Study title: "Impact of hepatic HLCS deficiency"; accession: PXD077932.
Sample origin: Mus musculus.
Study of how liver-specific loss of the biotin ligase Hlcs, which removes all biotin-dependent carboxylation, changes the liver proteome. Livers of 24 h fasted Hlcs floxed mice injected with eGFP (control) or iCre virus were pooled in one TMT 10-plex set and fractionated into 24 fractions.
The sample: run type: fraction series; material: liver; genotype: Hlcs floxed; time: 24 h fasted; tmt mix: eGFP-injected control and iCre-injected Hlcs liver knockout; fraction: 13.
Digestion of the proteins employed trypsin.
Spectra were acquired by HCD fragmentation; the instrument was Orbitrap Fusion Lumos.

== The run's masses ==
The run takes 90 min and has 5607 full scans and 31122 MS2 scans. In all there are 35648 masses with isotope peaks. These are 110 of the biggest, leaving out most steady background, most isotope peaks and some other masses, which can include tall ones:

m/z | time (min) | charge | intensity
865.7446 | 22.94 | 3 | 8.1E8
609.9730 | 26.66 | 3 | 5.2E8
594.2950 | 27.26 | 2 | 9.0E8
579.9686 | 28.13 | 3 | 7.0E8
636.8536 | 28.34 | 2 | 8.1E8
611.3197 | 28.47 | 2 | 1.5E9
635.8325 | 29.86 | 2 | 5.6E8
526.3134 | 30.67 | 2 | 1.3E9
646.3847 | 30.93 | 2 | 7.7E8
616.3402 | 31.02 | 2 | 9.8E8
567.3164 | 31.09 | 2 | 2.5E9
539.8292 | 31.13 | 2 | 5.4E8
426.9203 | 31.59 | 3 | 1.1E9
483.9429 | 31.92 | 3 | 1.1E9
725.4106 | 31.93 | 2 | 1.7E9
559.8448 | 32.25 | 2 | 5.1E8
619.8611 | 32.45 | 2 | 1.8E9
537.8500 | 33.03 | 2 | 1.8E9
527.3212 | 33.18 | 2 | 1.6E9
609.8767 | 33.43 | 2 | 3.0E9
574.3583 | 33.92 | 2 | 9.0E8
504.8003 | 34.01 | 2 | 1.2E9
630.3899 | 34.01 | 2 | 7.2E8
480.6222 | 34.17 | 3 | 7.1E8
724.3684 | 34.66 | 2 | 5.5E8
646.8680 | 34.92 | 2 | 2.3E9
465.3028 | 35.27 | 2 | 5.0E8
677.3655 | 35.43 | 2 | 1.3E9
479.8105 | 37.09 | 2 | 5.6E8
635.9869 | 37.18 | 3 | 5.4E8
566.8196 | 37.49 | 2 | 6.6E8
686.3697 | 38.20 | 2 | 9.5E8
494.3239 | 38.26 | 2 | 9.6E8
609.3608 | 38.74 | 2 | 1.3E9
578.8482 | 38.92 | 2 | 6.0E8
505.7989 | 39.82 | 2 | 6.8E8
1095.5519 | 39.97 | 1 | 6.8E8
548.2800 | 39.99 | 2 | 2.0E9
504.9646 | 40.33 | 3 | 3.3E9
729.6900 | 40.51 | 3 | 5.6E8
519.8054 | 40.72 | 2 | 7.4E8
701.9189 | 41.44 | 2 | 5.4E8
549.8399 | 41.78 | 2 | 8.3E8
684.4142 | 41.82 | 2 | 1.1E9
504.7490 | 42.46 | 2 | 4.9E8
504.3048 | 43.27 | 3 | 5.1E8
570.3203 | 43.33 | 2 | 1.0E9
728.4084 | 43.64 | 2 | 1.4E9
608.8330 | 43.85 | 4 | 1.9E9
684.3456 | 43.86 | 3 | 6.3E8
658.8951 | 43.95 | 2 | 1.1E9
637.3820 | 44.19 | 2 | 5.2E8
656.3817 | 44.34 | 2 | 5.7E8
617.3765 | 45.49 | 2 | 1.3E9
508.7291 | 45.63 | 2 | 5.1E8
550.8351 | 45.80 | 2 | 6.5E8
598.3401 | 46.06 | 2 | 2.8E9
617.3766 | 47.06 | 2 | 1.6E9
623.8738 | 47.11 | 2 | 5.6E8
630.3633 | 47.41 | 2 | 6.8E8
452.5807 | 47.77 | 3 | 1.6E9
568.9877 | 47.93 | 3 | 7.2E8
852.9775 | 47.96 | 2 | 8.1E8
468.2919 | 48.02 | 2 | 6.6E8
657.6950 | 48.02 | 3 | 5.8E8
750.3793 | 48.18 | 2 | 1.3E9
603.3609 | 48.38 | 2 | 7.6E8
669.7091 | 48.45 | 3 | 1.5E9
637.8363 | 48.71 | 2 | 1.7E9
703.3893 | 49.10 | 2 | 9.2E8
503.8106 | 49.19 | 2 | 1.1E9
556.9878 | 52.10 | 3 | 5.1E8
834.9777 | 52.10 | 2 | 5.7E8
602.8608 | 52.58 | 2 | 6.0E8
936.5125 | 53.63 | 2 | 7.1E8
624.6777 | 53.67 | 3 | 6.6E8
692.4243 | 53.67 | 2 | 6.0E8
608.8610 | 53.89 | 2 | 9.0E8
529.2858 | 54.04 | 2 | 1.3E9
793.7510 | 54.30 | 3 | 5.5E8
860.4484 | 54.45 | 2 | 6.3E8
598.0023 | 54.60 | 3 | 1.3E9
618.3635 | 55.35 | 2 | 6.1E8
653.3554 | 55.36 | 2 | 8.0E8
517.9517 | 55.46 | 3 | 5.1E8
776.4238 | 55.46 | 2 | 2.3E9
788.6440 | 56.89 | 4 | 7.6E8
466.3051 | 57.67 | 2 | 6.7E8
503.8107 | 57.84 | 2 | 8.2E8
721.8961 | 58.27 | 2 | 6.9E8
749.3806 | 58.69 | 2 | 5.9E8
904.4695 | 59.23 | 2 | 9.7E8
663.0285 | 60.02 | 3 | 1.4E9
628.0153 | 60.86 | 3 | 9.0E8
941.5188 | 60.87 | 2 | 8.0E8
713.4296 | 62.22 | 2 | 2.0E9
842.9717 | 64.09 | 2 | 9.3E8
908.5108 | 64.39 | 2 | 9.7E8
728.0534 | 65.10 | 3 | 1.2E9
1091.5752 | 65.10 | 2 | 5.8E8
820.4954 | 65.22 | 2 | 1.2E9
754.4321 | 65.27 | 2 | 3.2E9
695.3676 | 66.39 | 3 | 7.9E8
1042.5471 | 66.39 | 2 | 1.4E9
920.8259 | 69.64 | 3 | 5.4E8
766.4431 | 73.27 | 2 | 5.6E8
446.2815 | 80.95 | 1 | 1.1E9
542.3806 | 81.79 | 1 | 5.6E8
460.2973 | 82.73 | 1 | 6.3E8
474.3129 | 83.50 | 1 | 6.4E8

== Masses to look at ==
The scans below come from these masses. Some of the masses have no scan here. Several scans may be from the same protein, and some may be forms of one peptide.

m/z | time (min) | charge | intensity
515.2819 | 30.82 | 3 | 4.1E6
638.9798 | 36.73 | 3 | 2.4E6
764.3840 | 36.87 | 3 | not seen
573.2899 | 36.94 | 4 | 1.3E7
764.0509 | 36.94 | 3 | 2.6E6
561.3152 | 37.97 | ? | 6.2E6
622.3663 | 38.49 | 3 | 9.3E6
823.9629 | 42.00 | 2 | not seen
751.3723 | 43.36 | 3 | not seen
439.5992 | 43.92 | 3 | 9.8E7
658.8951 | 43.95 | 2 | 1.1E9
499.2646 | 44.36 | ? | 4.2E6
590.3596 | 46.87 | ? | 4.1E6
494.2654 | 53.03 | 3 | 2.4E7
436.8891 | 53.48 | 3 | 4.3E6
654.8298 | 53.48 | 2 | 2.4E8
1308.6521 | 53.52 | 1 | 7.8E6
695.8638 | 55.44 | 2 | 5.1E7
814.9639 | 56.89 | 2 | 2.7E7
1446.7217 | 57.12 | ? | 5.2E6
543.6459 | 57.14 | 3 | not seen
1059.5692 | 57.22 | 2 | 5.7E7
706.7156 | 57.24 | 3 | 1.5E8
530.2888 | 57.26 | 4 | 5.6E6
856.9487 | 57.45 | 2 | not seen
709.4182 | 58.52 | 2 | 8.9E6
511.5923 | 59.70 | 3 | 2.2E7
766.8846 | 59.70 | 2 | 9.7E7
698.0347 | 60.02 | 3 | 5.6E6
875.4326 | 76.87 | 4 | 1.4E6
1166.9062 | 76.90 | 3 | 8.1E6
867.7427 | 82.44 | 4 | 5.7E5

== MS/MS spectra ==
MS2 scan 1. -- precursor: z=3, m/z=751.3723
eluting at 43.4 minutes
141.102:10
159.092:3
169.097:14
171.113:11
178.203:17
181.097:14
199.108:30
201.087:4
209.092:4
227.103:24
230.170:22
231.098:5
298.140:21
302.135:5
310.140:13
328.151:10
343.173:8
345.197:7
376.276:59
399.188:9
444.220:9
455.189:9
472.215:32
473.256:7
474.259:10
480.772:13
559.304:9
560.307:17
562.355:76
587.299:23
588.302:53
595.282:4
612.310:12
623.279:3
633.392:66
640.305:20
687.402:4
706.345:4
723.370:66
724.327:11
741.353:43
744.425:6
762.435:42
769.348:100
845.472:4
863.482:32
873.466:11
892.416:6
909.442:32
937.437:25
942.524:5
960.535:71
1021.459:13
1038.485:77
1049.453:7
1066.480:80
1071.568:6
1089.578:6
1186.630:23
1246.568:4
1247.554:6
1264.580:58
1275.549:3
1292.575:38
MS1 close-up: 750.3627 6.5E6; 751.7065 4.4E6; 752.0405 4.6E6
Proposed peptide: RGEEPAEPAEPEPTEAWK[TMT6plex] (secure, 99%)
Fragment assignments: 141.102: internal-PA-28, 159.092: W immonium, 169.097: internal-PA, 171.113: internal-PT-28, 181.097: internal-PT-18, 199.108: internal-PT, 201.087: internal-AE, 209.092: internal-EP-18, 227.103: internal-EP, 230.170: intact tag, 231.098: internal-TE, 298.140: internal-EPA, 302.135: internal-TEA, 310.140: internal-EPT-18, 328.151: internal-EPT, 343.173: b(3), 376.276: y(1), 399.188: internal-PTEA, 444.220: a(4), 455.189: b(4)-17, 472.215: b(4), 480.772: y(6)^2+, 562.355: y(2), 612.310: a(6), 623.279: b(6)-17, 633.392: y(3), 640.305: b(6), 741.353: a(7), 744.425: y(4)-18, 762.435: y(4), 769.348: b(7), 845.472: y(5)-18, 863.482: y(5), 909.442: a(9), 937.437: b(9), 942.524: y(6)-18, 960.535: y(6), 1038.485: a(10), 1049.453: b(10)-17, 1066.480: b(10), 1071.568: y(7)-18, 1089.578: y(7), 1186.630: y(8), 1264.580: a(12), 1275.549: b(12)-17, 1292.575: b(12)

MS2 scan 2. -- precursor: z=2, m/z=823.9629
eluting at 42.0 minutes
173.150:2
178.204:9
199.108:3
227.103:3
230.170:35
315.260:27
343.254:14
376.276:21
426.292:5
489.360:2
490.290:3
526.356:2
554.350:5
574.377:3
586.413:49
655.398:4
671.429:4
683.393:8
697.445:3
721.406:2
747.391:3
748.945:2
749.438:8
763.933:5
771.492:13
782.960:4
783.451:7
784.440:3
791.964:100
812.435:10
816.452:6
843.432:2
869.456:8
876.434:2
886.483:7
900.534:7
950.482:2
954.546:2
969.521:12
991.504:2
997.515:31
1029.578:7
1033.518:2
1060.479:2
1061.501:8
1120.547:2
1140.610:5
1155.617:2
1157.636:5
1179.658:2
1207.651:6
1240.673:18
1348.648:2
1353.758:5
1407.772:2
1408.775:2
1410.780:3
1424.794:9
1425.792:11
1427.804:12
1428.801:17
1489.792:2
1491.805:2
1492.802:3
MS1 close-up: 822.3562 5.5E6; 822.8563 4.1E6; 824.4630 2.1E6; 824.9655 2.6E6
Proposed peptide: [TMT6plex]-IM[Oxidation]QEEGQPLK[TMT6plex] (secure, 99%)
Fragment assignments: 230.170: intact tag, 315.260: a(1), 343.254: b(1), 376.276: y(1), 426.292: b(2)-64, 489.360: y(2), 490.290: b(2), 554.350: b(3)-64, 586.413: y(3), 683.393: b(4)-64, 697.445: y(4)-17, 747.391: b(4), 771.492: y(5), 791.964: precursor-64^2+, 812.435: b(5)-64, 869.456: b(6)-64, 876.434: b(5), 900.534: y(6), 997.515: b(7)-64, 1029.578: y(7), 1140.610: y(8)-17, 1157.636: y(8), 1207.651: b(9)-64, 1240.673: y(9)-64

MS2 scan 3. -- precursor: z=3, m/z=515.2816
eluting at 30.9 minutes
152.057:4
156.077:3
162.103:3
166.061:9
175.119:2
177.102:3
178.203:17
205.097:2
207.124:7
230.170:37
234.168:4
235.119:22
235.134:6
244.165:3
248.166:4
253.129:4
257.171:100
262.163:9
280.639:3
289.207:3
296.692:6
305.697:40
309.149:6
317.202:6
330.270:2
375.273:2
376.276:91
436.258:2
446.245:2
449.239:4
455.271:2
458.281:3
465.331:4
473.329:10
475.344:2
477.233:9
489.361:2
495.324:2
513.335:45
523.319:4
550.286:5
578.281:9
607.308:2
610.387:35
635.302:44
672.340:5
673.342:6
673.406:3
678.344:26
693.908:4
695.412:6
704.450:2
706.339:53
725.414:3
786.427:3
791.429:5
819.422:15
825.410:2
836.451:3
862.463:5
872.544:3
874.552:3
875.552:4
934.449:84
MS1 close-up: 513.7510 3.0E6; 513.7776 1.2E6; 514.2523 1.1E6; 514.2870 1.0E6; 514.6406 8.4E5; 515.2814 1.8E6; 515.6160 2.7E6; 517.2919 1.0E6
Proposed peptide: [TMT6plex]-SC[Carbamidomethyl]TGALDPHK[TMT6plex] (secure, 99%)
Fragment assignments: 207.124: internal-PH-28, 230.170: intact tag, 235.119: internal-PH, 257.171: y(2)^2+, 289.207: a(1), 305.697: y(3)^2+, 317.202: b(1), 376.276: y(1), 449.239: a(2), 455.271: y(6)^2+, 477.233: b(2), 495.324: y(2)-18, 513.335: y(2), 550.286: a(3), 578.281: b(3), 607.308: a(4), 610.387: y(3), 635.302: b(4), 678.344: a(5), 706.339: b(5), 725.414: y(4), 791.429: a(6), 819.422: b(6), 934.449: b(7)

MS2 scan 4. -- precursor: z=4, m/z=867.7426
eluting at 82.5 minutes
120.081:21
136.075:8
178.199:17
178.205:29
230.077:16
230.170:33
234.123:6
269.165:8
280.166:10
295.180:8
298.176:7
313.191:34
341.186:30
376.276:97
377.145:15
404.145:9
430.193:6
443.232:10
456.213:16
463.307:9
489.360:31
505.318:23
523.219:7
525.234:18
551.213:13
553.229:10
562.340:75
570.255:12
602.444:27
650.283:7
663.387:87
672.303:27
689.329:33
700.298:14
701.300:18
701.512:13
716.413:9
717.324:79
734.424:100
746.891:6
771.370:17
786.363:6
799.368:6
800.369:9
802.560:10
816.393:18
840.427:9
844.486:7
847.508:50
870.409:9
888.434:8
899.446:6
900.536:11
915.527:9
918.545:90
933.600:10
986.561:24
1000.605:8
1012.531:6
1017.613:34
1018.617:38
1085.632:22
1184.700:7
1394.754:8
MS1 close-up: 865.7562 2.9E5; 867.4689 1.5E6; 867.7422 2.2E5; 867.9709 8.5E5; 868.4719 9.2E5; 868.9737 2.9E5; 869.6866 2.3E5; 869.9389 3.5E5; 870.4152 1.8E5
Proposed peptide: SENVQDLLLLDVTPLSLGIETAGGVMTVLIK[TMT6plex] (probable, 90%)
Fragment assignments: 230.170: intact tag, 376.276: y(1), 430.193: b(4), 489.360: y(2), 602.444: y(3), 701.512: y(4), 786.363: b(7), 802.560: y(5), 899.446: b(8), 900.536: y(16)-18^2+, 933.600: y(6), 1012.531: b(9)

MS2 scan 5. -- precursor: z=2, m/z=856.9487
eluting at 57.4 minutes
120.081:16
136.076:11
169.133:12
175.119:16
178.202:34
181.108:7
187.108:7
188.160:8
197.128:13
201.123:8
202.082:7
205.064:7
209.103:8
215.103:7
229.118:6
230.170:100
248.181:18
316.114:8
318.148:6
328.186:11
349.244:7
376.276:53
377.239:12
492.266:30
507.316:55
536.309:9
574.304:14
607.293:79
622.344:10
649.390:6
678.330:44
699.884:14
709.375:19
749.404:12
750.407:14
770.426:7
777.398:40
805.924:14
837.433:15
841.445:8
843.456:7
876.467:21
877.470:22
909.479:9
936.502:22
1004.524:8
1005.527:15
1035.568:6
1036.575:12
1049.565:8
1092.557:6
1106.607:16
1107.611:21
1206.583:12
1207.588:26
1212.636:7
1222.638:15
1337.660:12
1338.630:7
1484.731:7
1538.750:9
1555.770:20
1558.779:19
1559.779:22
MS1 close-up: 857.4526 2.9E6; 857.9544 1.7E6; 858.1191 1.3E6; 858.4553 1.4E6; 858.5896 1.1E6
Proposed peptide: [TMT6plex]-FDDAVVQSDMK[TMT6plex] (secure, 99%)
Fragment assignments: 120.081: F immonium, 230.170: intact tag, 349.244: a(1), 376.276: y(1), 377.239: b(1), 492.266: b(2), 507.316: y(2), 607.293: b(3), 622.344: y(3), 678.330: b(4), 709.375: y(4), 749.404: a(5), 777.398: b(5), 837.433: y(5), 876.467: b(6), 877.470: b(6) M+1, 936.502: y(6), 1004.524: b(7), 1035.568: y(7), 1106.607: y(8), 1107.611: y(8) M+1, 1206.583: b(9)

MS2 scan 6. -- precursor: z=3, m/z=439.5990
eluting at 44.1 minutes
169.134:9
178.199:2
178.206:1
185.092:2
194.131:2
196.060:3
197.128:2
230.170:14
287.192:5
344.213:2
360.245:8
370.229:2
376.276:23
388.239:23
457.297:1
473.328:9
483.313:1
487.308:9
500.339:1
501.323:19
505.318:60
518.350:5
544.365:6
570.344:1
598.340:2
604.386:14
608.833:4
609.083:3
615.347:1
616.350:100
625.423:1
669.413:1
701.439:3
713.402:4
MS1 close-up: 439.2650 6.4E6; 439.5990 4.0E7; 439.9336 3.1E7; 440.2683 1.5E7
Proposed peptide: [TMT6plex]-GTLDPVEK[TMT6plex] (secure, 99%)
Fragment assignments: 169.134: internal-PV-28, 197.128: internal-PV, 230.170: intact tag, 287.192: b(1), 360.245: a(2), 370.229: b(2)-18, 376.276: y(1), 388.239: b(2), 473.328: a(3), 483.313: b(3)-18, 487.308: y(2)-18, 501.323: b(3), 505.318: y(2), 598.340: b(4)-18, 604.386: y(3), 616.350: b(4), 701.439: y(4), 713.402: b(5)

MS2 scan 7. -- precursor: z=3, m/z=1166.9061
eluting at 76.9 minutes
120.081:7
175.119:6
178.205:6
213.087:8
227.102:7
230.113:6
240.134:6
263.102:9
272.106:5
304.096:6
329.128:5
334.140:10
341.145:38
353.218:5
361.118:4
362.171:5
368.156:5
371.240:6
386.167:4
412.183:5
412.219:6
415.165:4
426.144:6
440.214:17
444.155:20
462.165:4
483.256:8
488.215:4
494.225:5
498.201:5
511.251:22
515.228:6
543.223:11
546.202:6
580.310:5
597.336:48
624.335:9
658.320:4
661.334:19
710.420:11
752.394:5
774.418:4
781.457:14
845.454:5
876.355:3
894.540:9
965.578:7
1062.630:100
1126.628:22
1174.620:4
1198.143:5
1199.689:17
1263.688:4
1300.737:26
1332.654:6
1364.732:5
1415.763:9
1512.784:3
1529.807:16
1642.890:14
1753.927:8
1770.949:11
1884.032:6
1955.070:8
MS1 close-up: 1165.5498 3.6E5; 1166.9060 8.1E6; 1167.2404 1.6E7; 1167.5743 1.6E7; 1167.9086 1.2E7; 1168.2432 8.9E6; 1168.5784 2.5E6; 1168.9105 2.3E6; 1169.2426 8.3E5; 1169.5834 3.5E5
Proposed peptide: DGMGTVFDAFPDQVAIQLNDTHPALAIPELM[Oxidation]R (probable, 85%)
Fragment assignments: 120.081: F immonium, 175.119: y(1), 304.096: b(3), 361.118: b(4), 371.240: y(3)-64, 444.155: b(5)-18, 462.165: b(5), 543.223: b(6)-18, 597.336: y(5)-64, 661.334: y(5), 710.420: y(6)-64, 774.418: y(6), 781.457: y(7)-64, 845.454: y(7), 876.355: b(9)-18, 894.540: y(8)-64, 965.578: y(9)-64, 1062.630: y(10)-64, 1126.628: y(10), 1199.689: y(11)-64, 1263.688: y(11), 1300.737: y(12)-64, 1364.732: y(12), 1415.763: y(13)-64, 1529.807: y(14)-64, 1642.890: y(15)-64, 1770.949: y(16)-64, 1884.032: y(17)-64, 1955.070: y(18)-64

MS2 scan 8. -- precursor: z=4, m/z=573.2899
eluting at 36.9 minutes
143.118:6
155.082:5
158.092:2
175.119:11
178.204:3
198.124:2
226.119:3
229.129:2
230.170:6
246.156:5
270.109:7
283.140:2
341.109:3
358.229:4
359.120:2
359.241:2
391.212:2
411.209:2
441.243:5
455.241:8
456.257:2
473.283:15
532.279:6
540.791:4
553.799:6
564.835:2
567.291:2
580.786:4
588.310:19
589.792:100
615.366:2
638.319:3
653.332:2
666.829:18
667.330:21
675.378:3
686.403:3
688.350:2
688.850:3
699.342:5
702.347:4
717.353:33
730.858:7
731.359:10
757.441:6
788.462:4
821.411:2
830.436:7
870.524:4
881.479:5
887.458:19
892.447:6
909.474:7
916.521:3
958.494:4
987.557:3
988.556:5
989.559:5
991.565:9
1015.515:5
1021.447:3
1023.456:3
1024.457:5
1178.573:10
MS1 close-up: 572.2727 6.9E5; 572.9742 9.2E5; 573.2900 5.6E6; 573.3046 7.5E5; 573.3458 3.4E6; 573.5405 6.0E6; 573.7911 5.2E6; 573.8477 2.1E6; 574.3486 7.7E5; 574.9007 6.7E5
Proposed peptide: [TMT6plex]-HREEGAPGDPGAGLEDNLAR (secure, 99%)
Fragment assignments: 155.082: internal-PG, 158.092: y(1)-17, 175.119: y(1), 226.119: internal-GAP, 229.129: y(2)-17, 230.170: intact tag, 246.156: y(2), 270.109: internal-PGD, 283.140: internal-GAPG, 341.109: internal-EDN-18, 359.120: internal-EDN, 359.241: y(3), 391.212: b(4)^2+, 411.209: b(5)-17^2+, 455.241: b(6)^2+, 456.257: y(4)-17, 473.283: y(4), 532.279: b(8)^2+, 580.786: b(9)-18^2+, 588.310: y(5), 589.792: b(9)^2+, 638.319: b(10)^2+, 666.829: b(11)^2+, 667.330: b(11)^2+ M+1, 699.342: y(6)-18, 702.347: b(12)^2+, 717.353: y(6), 730.858: b(13)^2+, 731.359: b(13)^2+ M+1, 821.411: b(5)-17, 830.436: y(7), 881.479: a(6), 887.458: y(8), 892.447: b(6)-17, 909.474: b(6), 958.494: y(9), 1015.515: y(10), 1178.573: b(9)

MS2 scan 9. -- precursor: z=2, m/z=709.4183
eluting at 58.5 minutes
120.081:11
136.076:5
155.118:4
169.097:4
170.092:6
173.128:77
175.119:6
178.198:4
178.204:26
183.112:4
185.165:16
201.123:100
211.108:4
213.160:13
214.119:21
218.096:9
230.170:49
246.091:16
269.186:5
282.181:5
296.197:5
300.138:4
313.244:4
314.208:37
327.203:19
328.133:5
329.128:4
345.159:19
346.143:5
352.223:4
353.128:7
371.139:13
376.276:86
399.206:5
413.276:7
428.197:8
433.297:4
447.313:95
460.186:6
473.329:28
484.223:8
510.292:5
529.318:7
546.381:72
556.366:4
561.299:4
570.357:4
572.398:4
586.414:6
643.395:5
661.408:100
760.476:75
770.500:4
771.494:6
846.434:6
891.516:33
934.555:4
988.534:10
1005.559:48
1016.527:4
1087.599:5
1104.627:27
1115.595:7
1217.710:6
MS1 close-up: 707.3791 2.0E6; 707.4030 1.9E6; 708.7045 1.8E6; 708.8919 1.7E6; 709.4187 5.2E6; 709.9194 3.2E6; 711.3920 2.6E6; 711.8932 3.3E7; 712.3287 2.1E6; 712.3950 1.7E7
Proposed peptide: TVIVNMVDVAK[TMT6plex] (secure, 99%)
Fragment assignments: 173.128: a(2), 183.112: b(2)-18, 185.165: internal-VI-28, 201.123: b(2), 213.160: internal-VI, 214.119: internal-VN, 218.096: internal-NM-28, 230.170: intact tag, 246.091: internal-NM, 296.197: b(3)-18, 314.208: b(3), 327.203: internal-IVN, 345.159: internal-VNM, 346.143: internal-MVD, 376.276: y(1), 413.276: b(4), 447.313: y(2), 460.186: internal-NMVD, 510.292: b(5)-17, 546.381: y(3), 643.395: y(4)-18, 661.408: y(4), 760.476: y(5), 891.516: y(6), 988.534: y(7)-17, 1005.559: y(7), 1087.599: y(8)-17, 1104.627: y(8), 1217.710: y(9)

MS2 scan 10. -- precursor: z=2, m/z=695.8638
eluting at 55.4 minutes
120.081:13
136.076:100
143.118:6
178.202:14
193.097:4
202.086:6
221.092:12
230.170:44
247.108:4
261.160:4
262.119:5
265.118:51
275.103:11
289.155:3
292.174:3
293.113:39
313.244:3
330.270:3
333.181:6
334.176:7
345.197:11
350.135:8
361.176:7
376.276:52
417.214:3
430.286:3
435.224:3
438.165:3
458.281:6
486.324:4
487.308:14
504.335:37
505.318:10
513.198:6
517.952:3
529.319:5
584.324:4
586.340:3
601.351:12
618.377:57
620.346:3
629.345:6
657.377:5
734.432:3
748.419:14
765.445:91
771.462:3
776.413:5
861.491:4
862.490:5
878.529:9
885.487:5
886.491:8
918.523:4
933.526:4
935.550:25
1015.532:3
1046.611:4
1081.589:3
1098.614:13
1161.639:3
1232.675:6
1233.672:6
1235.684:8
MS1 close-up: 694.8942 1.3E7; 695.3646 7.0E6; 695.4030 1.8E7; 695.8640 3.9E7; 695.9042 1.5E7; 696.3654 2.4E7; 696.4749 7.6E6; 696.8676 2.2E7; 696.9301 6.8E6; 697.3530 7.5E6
Proposed peptide: YEYGIFNQK[TMT6plex] (secure, 99%)
Fragment assignments: 120.081: F immonium, 136.076: Y immonium, 193.097: internal-YG-28, 221.092: internal-YG, 230.170: intact tag, 261.160: internal-IF, 262.119: internal-FN, 265.118: a(2), 275.103: b(2)-18, 293.113: b(2), 334.176: internal-YGI, 350.135: internal-EYG, 376.276: y(1), 438.165: b(3)-18, 486.324: y(2)-18, 487.308: y(2)-17, 504.335: y(2), 513.198: b(4), 601.351: y(3)-17, 618.377: y(3), 748.419: y(4)-17, 765.445: y(4), 878.529: y(5), 918.523: y(6)-17, 935.550: y(6), 1081.589: y(7)-17, 1098.614: y(7)

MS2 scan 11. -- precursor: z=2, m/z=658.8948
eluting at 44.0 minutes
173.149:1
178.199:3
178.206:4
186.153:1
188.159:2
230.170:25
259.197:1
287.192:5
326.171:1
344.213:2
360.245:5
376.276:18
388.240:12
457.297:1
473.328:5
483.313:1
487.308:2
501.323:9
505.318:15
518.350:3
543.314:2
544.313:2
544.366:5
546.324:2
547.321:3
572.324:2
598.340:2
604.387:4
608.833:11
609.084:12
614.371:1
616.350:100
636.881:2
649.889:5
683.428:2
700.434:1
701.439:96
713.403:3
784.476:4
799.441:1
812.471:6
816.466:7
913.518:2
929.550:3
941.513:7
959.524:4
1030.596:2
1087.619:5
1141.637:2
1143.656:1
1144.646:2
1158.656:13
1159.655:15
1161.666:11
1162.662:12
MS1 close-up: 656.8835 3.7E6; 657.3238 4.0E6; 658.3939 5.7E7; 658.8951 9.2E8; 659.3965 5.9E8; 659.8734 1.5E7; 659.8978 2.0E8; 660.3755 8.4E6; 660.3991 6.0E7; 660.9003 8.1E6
Same neutral mass as scan 6, at another charge and at about the same time. Shared peaks include that scan's b(2), b(3), b(4), b(5), y(1), y(2), y(3) and y(4).
Proposed peptide: [TMT6plex]-GTLDPVEK[TMT6plex] (secure, 99%)
Fragment assignments: 230.170: intact tag, 259.197: a(1), 287.192: b(1), 326.171: internal-LDP, 360.245: a(2), 376.276: y(1), 388.240: b(2), 473.328: a(3), 483.313: b(3)-18, 487.308: y(2)-18, 501.323: b(3), 505.318: y(2), 598.340: b(4)-18, 604.387: y(3), 616.350: b(4), 649.889: precursor-18^2+, 683.428: y(4)-18, 701.439: y(4), 713.403: b(5), 784.476: a(6), 799.441: y(5)-17, 812.471: b(6), 816.466: y(5), 913.518: a(7), 929.550: y(6), 941.513: b(7), 1030.596: y(7)

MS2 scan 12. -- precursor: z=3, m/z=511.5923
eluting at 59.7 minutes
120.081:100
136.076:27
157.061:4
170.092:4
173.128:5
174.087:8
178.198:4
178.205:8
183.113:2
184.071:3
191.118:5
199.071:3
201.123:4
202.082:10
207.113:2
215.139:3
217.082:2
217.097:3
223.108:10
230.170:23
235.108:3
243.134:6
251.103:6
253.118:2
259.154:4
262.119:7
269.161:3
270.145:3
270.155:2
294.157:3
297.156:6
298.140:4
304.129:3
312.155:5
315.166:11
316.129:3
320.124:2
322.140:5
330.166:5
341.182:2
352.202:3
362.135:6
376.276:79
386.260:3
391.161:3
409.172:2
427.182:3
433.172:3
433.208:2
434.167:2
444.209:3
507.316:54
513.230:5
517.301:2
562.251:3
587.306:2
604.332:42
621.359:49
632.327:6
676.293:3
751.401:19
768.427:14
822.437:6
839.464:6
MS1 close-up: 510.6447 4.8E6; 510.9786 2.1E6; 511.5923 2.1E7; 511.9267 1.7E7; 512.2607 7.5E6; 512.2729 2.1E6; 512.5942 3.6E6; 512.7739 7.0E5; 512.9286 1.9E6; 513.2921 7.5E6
Proposed peptide: NSLESYAFNMK[TMT6plex] (secure, 99%)
Fragment assignments: 120.081: F immonium, 136.076: Y immonium, 173.128: internal-SL-28, 174.087: a(2), 183.113: internal-SL-18, 184.071: b(2)-18, 199.071: internal-ES-18, 201.123: internal-SL, 202.082: b(2), 207.113: internal-YA-28, 215.139: internal-LE-28, 217.082: internal-ES, 223.108: internal-SY-28, 230.170: intact tag, 235.108: internal-YA, 243.134: internal-LE, 251.103: internal-SY, 262.119: internal-FN, 297.156: b(3)-18, 298.140: b(3)-17, 304.129: internal-SYA-18, 312.155: internal-SLE-18, 315.166: b(3), 322.140: internal-SYA, 330.166: internal-SLE, 376.276: y(1), 427.182: b(4)-17, 444.209: b(4), 507.316: y(2), 513.230: b(5)-18, 604.332: y(3)-17, 621.359: y(3), 676.293: b(6)-18, 751.401: y(4)-17, 768.427: y(4), 822.437: y(5)-17, 839.464: y(5)

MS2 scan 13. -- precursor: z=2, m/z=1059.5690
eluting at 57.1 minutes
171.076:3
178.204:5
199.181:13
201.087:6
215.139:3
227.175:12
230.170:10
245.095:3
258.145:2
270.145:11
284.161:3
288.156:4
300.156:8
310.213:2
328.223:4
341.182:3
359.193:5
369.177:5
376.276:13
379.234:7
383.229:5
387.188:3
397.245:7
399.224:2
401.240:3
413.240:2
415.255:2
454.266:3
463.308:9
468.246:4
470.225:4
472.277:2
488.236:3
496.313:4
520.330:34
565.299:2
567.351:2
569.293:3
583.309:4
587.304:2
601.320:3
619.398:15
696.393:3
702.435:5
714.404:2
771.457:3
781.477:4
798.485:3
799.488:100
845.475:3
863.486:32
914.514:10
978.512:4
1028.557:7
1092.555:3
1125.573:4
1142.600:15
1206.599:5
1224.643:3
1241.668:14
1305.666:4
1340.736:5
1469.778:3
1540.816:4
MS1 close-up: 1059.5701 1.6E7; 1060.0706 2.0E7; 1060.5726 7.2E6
Proposed peptide: LITSVAEVVNNDPM[Oxidation]VGSK[TMT6plex] (probable, 95%)
Fragment assignments: 199.181: a(2), 227.175: b(2), 230.170: intact tag, 258.145: internal-SVA, 270.145: internal-TSV-18, 288.156: internal-TSV, 300.156: internal-VAE, 310.213: b(3)-18, 328.223: b(3), 359.193: internal-TSVA, 376.276: y(1), 387.188: internal-SVAE, 397.245: b(4)-18, 399.224: internal-VAEV, 401.240: internal-ITSV, 415.255: b(4), 463.308: y(2), 496.313: b(5)-18, 520.330: y(3), 567.351: b(6)-18, 619.398: y(4), 696.393: b(7)-18, 702.435: y(5)-64, 714.404: b(7), 799.488: y(6)-64, 845.475: y(6)-18, 863.486: y(6), 914.514: y(7)-64, 978.512: y(7), 1028.557: y(8)-64, 1092.555: y(8), 1142.600: y(9)-64, 1206.599: y(9), 1241.668: y(10)-64, 1305.666: y(10), 1340.736: y(11)-64, 1469.778: y(12)-64, 1540.816: y(13)-64

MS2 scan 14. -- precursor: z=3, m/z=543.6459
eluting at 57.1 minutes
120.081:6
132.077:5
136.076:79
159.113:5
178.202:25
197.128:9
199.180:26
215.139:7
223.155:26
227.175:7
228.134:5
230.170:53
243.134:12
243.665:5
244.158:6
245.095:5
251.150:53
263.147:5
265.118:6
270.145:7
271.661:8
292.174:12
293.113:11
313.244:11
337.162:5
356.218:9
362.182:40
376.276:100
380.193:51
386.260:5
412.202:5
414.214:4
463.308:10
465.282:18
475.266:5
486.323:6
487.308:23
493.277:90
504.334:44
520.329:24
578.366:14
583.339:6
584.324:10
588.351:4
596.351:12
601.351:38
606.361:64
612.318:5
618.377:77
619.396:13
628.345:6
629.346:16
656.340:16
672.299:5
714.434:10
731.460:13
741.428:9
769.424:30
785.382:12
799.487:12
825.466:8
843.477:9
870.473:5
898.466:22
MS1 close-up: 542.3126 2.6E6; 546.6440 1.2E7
Proposed peptide: HLEIIYEINQK[TMT6plex] (secure, 99%)
Fragment assignments: 136.076: Y immonium, 199.180: internal-II-28, 215.139: internal-LE-28, 223.155: a(2), 227.175: internal-II, 228.134: internal-IN, 230.170: intact tag, 243.134: internal-LE, 244.158: y(2)-17^2+, 251.150: b(2), 265.118: internal-YE-28, 293.113: internal-YE, 356.218: internal-LEI, 362.182: b(3)-18, 376.276: y(1), 380.193: b(3), 465.282: a(4), 475.266: b(4)-18, 486.323: y(2)-18, 487.308: y(2)-17, 493.277: b(4), 504.334: y(2), 578.366: a(5), 588.351: b(5)-18, 601.351: y(3)-17, 606.361: b(5), 618.377: y(3), 714.434: y(4)-17, 731.460: y(4), 741.428: a(6), 769.424: b(6), 843.477: y(5)-17, 870.473: a(7), 898.466: b(7)

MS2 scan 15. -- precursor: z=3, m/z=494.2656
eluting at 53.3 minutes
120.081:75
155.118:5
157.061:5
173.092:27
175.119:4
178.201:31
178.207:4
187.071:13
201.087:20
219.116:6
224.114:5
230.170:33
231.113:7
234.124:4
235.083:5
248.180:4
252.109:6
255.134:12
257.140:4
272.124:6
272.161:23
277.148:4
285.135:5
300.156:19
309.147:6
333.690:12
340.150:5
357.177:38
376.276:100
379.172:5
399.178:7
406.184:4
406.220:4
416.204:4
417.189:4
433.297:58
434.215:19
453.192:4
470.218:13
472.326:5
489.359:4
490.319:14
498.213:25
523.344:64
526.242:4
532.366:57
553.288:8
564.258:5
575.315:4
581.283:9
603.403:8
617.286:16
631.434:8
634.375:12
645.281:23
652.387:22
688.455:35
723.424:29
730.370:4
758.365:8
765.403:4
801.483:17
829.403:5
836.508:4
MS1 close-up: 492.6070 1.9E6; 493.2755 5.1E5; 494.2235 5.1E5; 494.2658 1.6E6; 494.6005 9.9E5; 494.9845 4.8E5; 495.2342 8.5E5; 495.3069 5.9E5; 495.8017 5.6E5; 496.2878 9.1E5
Proposed peptide: M[Oxidation]VNHFIAEFK[TMT6plex] (probable, 85%); MVNH[Oxidation]FIAEFK[TMT6plex] (outside chance, 15%)
Same sequence; the site is what is uncertain.
Fragment assignments (best match): 120.081: F immonium, 219.116: a(2), 230.170: intact tag, 376.276: y(1), 399.178: internal-NHF, 434.215: b(4)-64, 470.218: a(4), 498.213: b(4), 523.344: y(2), 581.283: b(5)-64, 617.286: a(5), 634.375: y(3)-18, 645.281: b(5), 652.387: y(3), 723.424: y(4), 730.370: a(6), 758.365: b(6), 765.403: b(7)-64, 829.403: b(7), 836.508: y(5)

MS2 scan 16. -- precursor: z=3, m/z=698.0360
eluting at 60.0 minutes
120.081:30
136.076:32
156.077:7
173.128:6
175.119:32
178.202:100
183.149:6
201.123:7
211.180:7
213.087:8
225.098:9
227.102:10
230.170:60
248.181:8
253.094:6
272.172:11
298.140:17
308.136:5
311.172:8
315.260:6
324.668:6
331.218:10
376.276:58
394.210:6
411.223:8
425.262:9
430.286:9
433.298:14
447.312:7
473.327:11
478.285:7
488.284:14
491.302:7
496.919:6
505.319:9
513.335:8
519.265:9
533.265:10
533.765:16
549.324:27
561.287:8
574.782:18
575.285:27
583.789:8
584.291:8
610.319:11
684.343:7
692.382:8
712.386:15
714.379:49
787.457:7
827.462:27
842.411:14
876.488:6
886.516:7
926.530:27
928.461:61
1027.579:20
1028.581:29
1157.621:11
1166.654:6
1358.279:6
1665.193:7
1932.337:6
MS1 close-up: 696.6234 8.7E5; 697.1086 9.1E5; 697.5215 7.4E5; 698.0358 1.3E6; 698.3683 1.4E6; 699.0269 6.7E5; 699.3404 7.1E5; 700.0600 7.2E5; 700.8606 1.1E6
Proposed peptide: [TMT6plex]-TFAYTN[Deamidated]HTVLPEALER (secure, 98%)
Fragment assignments: 120.081: F immonium, 136.076: Y immonium, 173.128: internal-TV-28, 175.119: y(1), 201.123: internal-TV, 225.098: internal-N[Deamidated]H-28, 227.102: internal-PE, 230.170: intact tag, 253.094: internal-N[Deamidated]H, 298.140: internal-PEA, 331.218: b(1), 411.223: internal-LPEA, 478.285: b(2), 488.284: y(4), 533.265: b(7)^2+, 549.324: b(3), 574.782: b(8)-18^2+, 583.789: b(8)^2+, 584.291: b(8)^2+ M+1, 712.386: b(4), 714.379: y(6), 827.462: y(7), 926.530: y(8), 928.461: b(6), 1027.579: y(9)

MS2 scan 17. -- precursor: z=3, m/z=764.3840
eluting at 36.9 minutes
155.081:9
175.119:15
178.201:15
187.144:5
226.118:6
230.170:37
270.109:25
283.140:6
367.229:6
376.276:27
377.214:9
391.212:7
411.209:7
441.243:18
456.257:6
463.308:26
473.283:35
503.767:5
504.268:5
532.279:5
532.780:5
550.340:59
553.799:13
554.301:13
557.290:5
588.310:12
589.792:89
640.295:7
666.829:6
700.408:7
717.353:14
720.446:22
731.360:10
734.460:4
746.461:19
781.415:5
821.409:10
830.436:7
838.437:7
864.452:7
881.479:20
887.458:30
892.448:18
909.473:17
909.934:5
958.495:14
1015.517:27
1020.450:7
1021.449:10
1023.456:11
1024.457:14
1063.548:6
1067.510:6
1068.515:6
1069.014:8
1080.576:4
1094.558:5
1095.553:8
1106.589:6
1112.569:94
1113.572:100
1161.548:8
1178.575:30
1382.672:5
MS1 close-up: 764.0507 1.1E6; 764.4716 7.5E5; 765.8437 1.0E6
Proposed peptide: [TMT6plex]-HREEGAPGDPGAGLEDNLAR at M+1 (secure, 99%)
Fragment assignments: 155.081: internal-PG, 175.119: y(1), 226.118: internal-GAP, 230.170: intact tag, 270.109: internal-PGD, 283.140: internal-GAPG, 367.229: b(1), 391.212: b(4)^2+, 411.209: b(5)-17^2+, 456.257: y(4)-17, 473.283: y(4), 503.767: b(7)^2+, 504.268: b(7)^2+ M+1, 532.279: b(8)^2+, 532.780: b(8)^2+ M+1, 588.310: y(5), 589.792: b(9)^2+, 666.829: b(11)^2+, 717.353: y(6), 781.415: b(4), 821.409: b(5)-17, 830.436: y(7), 838.437: b(5), 881.479: a(6), 887.458: y(8), 892.448: b(6)-17, 909.473: b(6), 958.495: y(9), 1015.517: y(10), 1063.548: b(8), 1094.558: y(11)-18, 1095.553: y(11)-17, 1112.569: y(11), 1113.572: y(11) M+1, 1161.548: b(9)-17, 1178.575: b(9)

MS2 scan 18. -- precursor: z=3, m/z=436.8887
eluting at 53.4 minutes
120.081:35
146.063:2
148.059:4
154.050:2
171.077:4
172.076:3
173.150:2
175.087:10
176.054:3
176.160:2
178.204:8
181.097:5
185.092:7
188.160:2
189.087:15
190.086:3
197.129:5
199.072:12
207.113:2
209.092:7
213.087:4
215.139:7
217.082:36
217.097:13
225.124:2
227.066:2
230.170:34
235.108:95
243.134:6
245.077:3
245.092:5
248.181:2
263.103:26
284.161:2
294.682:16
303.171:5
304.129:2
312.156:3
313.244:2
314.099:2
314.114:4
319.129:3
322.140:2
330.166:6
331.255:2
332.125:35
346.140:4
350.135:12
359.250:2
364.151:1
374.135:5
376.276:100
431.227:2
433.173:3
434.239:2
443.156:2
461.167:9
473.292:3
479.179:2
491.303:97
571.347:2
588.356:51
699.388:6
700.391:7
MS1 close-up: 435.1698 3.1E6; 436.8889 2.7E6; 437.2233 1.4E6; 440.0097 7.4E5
Proposed peptide: DFSELEPDK[TMT6plex] (secure, 99%)
Fragment assignments: 120.081: F immonium, 185.092: internal-PD-28, 189.087: internal-SE-28, 199.072: internal-SE-18, 213.087: internal-PD, 215.139: internal-EL-28, 217.082: internal-SE, 225.124: internal-EL-18, 230.170: intact tag, 235.108: a(2), 243.134: internal-EL, 245.092: b(2)-18, 263.103: b(2), 294.682: y(3)^2+, 312.156: internal-SEL-18, 322.140: a(3), 330.166: internal-SEL, 332.125: b(3)-18, 346.140: internal-FSE-18, 350.135: b(3), 359.250: y(1)-17, 364.151: internal-FSE, 376.276: y(1), 461.167: b(4)-18, 473.292: y(2)-18, 479.179: b(4), 491.303: y(2), 588.356: y(3), 699.388: y(4)-18

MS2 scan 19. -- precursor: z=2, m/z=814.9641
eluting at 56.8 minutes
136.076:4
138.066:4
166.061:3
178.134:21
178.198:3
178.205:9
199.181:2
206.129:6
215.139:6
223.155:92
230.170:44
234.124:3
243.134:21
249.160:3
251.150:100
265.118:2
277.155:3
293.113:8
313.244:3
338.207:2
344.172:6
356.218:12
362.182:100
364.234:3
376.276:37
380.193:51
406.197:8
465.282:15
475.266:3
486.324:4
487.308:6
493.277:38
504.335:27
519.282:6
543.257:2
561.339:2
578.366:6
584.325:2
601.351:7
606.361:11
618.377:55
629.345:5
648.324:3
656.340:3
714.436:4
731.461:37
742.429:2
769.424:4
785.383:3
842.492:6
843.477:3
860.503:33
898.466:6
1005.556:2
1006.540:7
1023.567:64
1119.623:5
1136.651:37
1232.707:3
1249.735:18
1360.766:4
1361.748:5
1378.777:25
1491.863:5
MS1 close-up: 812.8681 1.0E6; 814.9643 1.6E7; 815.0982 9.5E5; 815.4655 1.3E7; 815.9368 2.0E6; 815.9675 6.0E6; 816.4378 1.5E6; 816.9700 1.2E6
The same neutral mass as scan 14, in a different charge state and at about the same time. The peaks in common include that scan's b(4), b(5), b(6), b(7), y(1), y(2), y(3) and y(4).
Proposed peptide: HLEIIYEINQK[TMT6plex] (secure, 99%)
Fragment assignments: 136.076: Y immonium, 215.139: internal-LE-28, 223.155: a(2), 230.170: intact tag, 243.134: internal-LE, 249.160: internal-IY-28, 251.150: b(2), 265.118: internal-YE-28, 277.155: internal-IY, 293.113: internal-YE, 338.207: internal-LEI-18, 356.218: internal-LEI, 362.182: b(3)-18, 376.276: y(1), 380.193: b(3), 406.197: internal-IYE, 465.282: a(4), 475.266: b(4)-18, 486.324: y(2)-18, 487.308: y(2)-17, 493.277: b(4), 504.335: y(2), 519.282: internal-EIIY, 578.366: a(5), 601.351: y(3)-17, 606.361: b(5), 618.377: y(3), 714.436: y(4)-17, 731.461: y(4), 769.424: b(6), 842.492: y(5)-18, 843.477: y(5)-17, 860.503: y(5), 898.466: b(7), 1005.556: y(6)-18, 1006.540: y(6)-17, 1023.567: y(6), 1119.623: y(7)-17, 1136.651: y(7), 1232.707: y(8)-17, 1249.735: y(8), 1360.766: y(9)-18, 1361.748: y(9)-17, 1378.777: y(9), 1491.863: y(10)

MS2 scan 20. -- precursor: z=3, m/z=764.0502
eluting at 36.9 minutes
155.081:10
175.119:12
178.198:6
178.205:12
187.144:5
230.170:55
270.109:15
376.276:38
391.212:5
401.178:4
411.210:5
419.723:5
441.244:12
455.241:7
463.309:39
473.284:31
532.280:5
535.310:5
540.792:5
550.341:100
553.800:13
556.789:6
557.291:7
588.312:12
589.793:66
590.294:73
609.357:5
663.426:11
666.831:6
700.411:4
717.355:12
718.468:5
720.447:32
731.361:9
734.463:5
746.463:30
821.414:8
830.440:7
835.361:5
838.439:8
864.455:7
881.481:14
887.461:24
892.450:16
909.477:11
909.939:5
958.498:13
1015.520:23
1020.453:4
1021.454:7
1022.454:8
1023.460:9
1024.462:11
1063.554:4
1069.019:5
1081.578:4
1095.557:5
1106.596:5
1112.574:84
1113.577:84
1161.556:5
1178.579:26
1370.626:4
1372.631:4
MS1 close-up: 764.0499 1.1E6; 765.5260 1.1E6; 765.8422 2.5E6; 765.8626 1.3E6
Same neutral mass as scan 8, at another charge and at about the same time. The peaks in common include that scan's y(1), y(4), y(5), y(6), y(7), y(8), y(9) and y(10).
Proposed peptide: [TMT6plex]-HREEGAPGDPGAGLEDNLAR (secure, 99%)
Fragment assignments: 175.119: y(1), 230.170: intact tag, 270.109: internal-PGD, 391.212: b(4)^2+, 411.210: b(5)-17^2+, 419.723: b(5)^2+, 455.241: b(6)^2+, 473.284: y(4), 532.280: b(8)^2+, 556.789: y(11)^2+, 557.291: y(11)^2+ M+1, 588.312: y(5), 589.793: b(9)^2+, 590.294: b(9)^2+ M+1, 666.831: b(11)^2+, 717.355: y(6), 821.414: b(5)-17, 830.440: y(7), 838.439: b(5), 881.481: a(6), 887.461: y(8), 892.450: b(6)-17, 909.477: b(6), 958.498: y(9), 1015.520: y(10), 1063.554: b(8), 1112.574: y(11), 1113.577: y(11) M+1, 1161.556: b(9)-17, 1178.579: b(9)

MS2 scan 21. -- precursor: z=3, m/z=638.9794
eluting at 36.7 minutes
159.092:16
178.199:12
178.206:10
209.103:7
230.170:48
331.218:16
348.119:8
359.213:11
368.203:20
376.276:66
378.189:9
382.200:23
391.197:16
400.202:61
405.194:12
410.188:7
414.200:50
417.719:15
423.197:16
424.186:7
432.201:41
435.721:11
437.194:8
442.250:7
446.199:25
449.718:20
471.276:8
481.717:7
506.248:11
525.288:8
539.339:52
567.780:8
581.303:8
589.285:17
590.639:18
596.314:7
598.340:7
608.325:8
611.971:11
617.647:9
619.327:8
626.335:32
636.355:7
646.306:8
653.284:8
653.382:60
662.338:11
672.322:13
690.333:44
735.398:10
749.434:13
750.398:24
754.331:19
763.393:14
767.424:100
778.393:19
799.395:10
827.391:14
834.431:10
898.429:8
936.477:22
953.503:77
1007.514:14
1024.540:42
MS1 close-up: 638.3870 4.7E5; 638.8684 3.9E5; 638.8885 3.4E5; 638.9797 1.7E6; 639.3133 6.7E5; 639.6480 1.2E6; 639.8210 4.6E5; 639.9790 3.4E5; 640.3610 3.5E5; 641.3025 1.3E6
Proposed peptide: [TMT6plex]-EM[Oxidation]M[Oxidation]THAWNNYK[TMT6plex] (secure, 99%)
Fragment assignments: 159.092: W immonium, 209.103: internal-HA, 230.170: intact tag, 331.218: a(1), 359.213: b(1), 376.276: y(1), 437.194: b(5)-18^2+, 442.250: b(2)-64, 446.199: b(5)^2+, 481.717: b(6)^2+, 506.248: b(2), 539.339: y(2), 581.303: y(7)^2+, 589.285: b(3)-64, 617.647: precursor-64^3+, 636.355: y(3)-17, 653.284: b(3), 653.382: y(3), 690.333: b(4)-64, 750.398: y(4)-17, 754.331: b(4), 767.424: y(4), 827.391: b(5)-64, 898.429: b(6)-64, 936.477: y(5)-17, 953.503: y(5), 1007.514: y(6)-17, 1024.540: y(6)

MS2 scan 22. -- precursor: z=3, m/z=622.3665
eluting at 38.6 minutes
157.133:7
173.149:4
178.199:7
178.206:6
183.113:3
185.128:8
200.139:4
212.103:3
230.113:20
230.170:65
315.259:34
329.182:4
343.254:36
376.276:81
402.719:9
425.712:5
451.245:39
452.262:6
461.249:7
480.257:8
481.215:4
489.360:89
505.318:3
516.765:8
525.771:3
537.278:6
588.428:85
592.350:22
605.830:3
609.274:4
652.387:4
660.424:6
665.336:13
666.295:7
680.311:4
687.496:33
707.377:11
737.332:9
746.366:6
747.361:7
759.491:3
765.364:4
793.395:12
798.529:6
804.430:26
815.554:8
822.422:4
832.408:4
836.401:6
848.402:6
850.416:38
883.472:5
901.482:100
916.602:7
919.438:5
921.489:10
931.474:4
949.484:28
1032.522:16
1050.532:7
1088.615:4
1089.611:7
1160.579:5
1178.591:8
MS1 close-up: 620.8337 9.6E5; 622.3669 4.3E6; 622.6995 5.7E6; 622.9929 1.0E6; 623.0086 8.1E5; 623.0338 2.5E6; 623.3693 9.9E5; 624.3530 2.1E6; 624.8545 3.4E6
Proposed peptide: IATGHGQQGVTQVVLK[TMT6plex] (secure, 99%)
Fragment assignments: 157.133: a(2), 185.128: b(2), 212.103: internal-TQ-18, 230.113: internal-TQ, 230.170: intact tag, 329.182: internal-VTQ, 376.276: y(1), 425.712: b(9)^2+, 452.262: a(5), 480.257: b(5), 489.360: y(2), 516.765: b(11)-18^2+, 525.771: b(11)^2+, 537.278: b(6), 588.428: y(3), 665.336: b(7), 687.496: y(4), 793.395: b(8), 798.529: y(5)-17, 815.554: y(5), 822.422: a(9), 832.408: b(9)-18, 850.416: b(9), 916.602: y(6), 921.489: a(10), 931.474: b(10)-18, 949.484: b(10), 1032.522: b(11)-18, 1050.532: b(11), 1160.579: b(12)-18, 1178.591: b(12)

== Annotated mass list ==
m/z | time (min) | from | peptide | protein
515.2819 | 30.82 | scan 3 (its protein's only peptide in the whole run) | [TMT6plex]-SC[Carbamidomethyl]TGALDPHK[TMT6plex] | Trmt6 (rests on one peptide)
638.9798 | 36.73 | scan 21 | [TMT6plex]-EM[Oxidation]M[Oxidation]THAWNNYK[TMT6plex] | Man1a1
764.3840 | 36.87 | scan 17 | [TMT6plex]-HREEGAPGDPGAGLEDNLAR at M+1 | Man1a1
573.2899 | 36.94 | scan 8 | [TMT6plex]-HREEGAPGDPGAGLEDNLAR | Man1a1
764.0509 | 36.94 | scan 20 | [TMT6plex]-HREEGAPGDPGAGLEDNLAR | Man1a1
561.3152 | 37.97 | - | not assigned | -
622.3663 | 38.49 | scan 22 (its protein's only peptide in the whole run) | IATGHGQQGVTQVVLK[TMT6plex] | Hcfc1 (rests on one peptide)
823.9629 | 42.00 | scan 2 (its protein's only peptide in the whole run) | [TMT6plex]-IM[Oxidation]QEEGQPLK[TMT6plex] | Ccdc47 (rests on one peptide)
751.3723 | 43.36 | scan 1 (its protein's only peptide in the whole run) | RGEEPAEPAEPEPTEAWK[TMT6plex] | Epb41 (rests on one peptide)
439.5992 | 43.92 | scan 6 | [TMT6plex]-GTLDPVEK[TMT6plex] | Hspa8
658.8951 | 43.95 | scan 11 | [TMT6plex]-GTLDPVEK[TMT6plex] | Hspa8
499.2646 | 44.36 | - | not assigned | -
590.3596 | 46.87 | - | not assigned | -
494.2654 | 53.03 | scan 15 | M[Oxidation]VNHFIAEFK[TMT6plex] (site uncertain) | Hspa8
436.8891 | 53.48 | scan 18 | DFSELEPDK[TMT6plex] | Pygl
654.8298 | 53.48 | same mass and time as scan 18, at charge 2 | DFSELEPDK[TMT6plex] | Pygl
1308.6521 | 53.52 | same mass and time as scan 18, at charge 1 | DFSELEPDK[TMT6plex] | Pygl
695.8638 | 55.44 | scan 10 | YEYGIFNQK[TMT6plex] | Pygl
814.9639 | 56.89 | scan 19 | HLEIIYEINQK[TMT6plex] | Pygl
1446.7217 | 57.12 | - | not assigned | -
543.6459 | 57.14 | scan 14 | HLEIIYEINQK[TMT6plex] | Pygl
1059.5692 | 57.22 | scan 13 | LITSVAEVVNNDPM[Oxidation]VGSK[TMT6plex] | Pygl
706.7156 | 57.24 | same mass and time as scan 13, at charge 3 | LITSVAEVVNNDPM[Oxidation]VGSK[TMT6plex] | Pygl
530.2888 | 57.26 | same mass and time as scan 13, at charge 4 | LITSVAEVVNNDPM[Oxidation]VGSK[TMT6plex] | Pygl
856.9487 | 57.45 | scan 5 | [TMT6plex]-FDDAVVQSDMK[TMT6plex] | Hspa8
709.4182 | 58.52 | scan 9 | TVIVNMVDVAK[TMT6plex] | Eif5
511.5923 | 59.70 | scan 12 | NSLESYAFNMK[TMT6plex] | Hspa8
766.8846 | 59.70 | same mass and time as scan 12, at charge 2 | NSLESYAFNMK[TMT6plex] | Hspa8
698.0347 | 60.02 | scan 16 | [TMT6plex]-TFAYTN[Deamidated]HTVLPEALER | Pygl
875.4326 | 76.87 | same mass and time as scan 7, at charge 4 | DGMGTVFDAFPDQVAIQLNDTHPALAIPELM[Oxidation]R | Pygl
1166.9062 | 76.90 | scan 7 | DGMGTVFDAFPDQVAIQLNDTHPALAIPELM[Oxidation]R | Pygl
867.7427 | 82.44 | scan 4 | SENVQDLLLLDVTPLSLGIETAGGVMTVLIK[TMT6plex] | Hspa8

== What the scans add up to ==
- Scans 4, 5, 6, 11, 12 and 15: 5 peptides of Heat shock cognate 71 kDa protein (Hspa8, P63017). These scans cover residues 78-88, 237-246, 312-319, 385-415 and 540-550 of its 646 residues.
- Scans 7, 10, 13, 14, 16, 18 and 19: 6 peptides of Glycogen phosphorylase, liver form (Pygl, Q9ET01). These scans cover residues 162-170, 321-352, 372-387, 400-410, 471-479 and 623-640 of its 850 residues.
- Scans 8, 17, 20 and 21: 2 peptides of Mannosyl-oligosaccharide 1,2-alpha-mannosidase IA (Man1a1, P45700). These scans cover residues 106-125 and 203-213 of its 655 residues.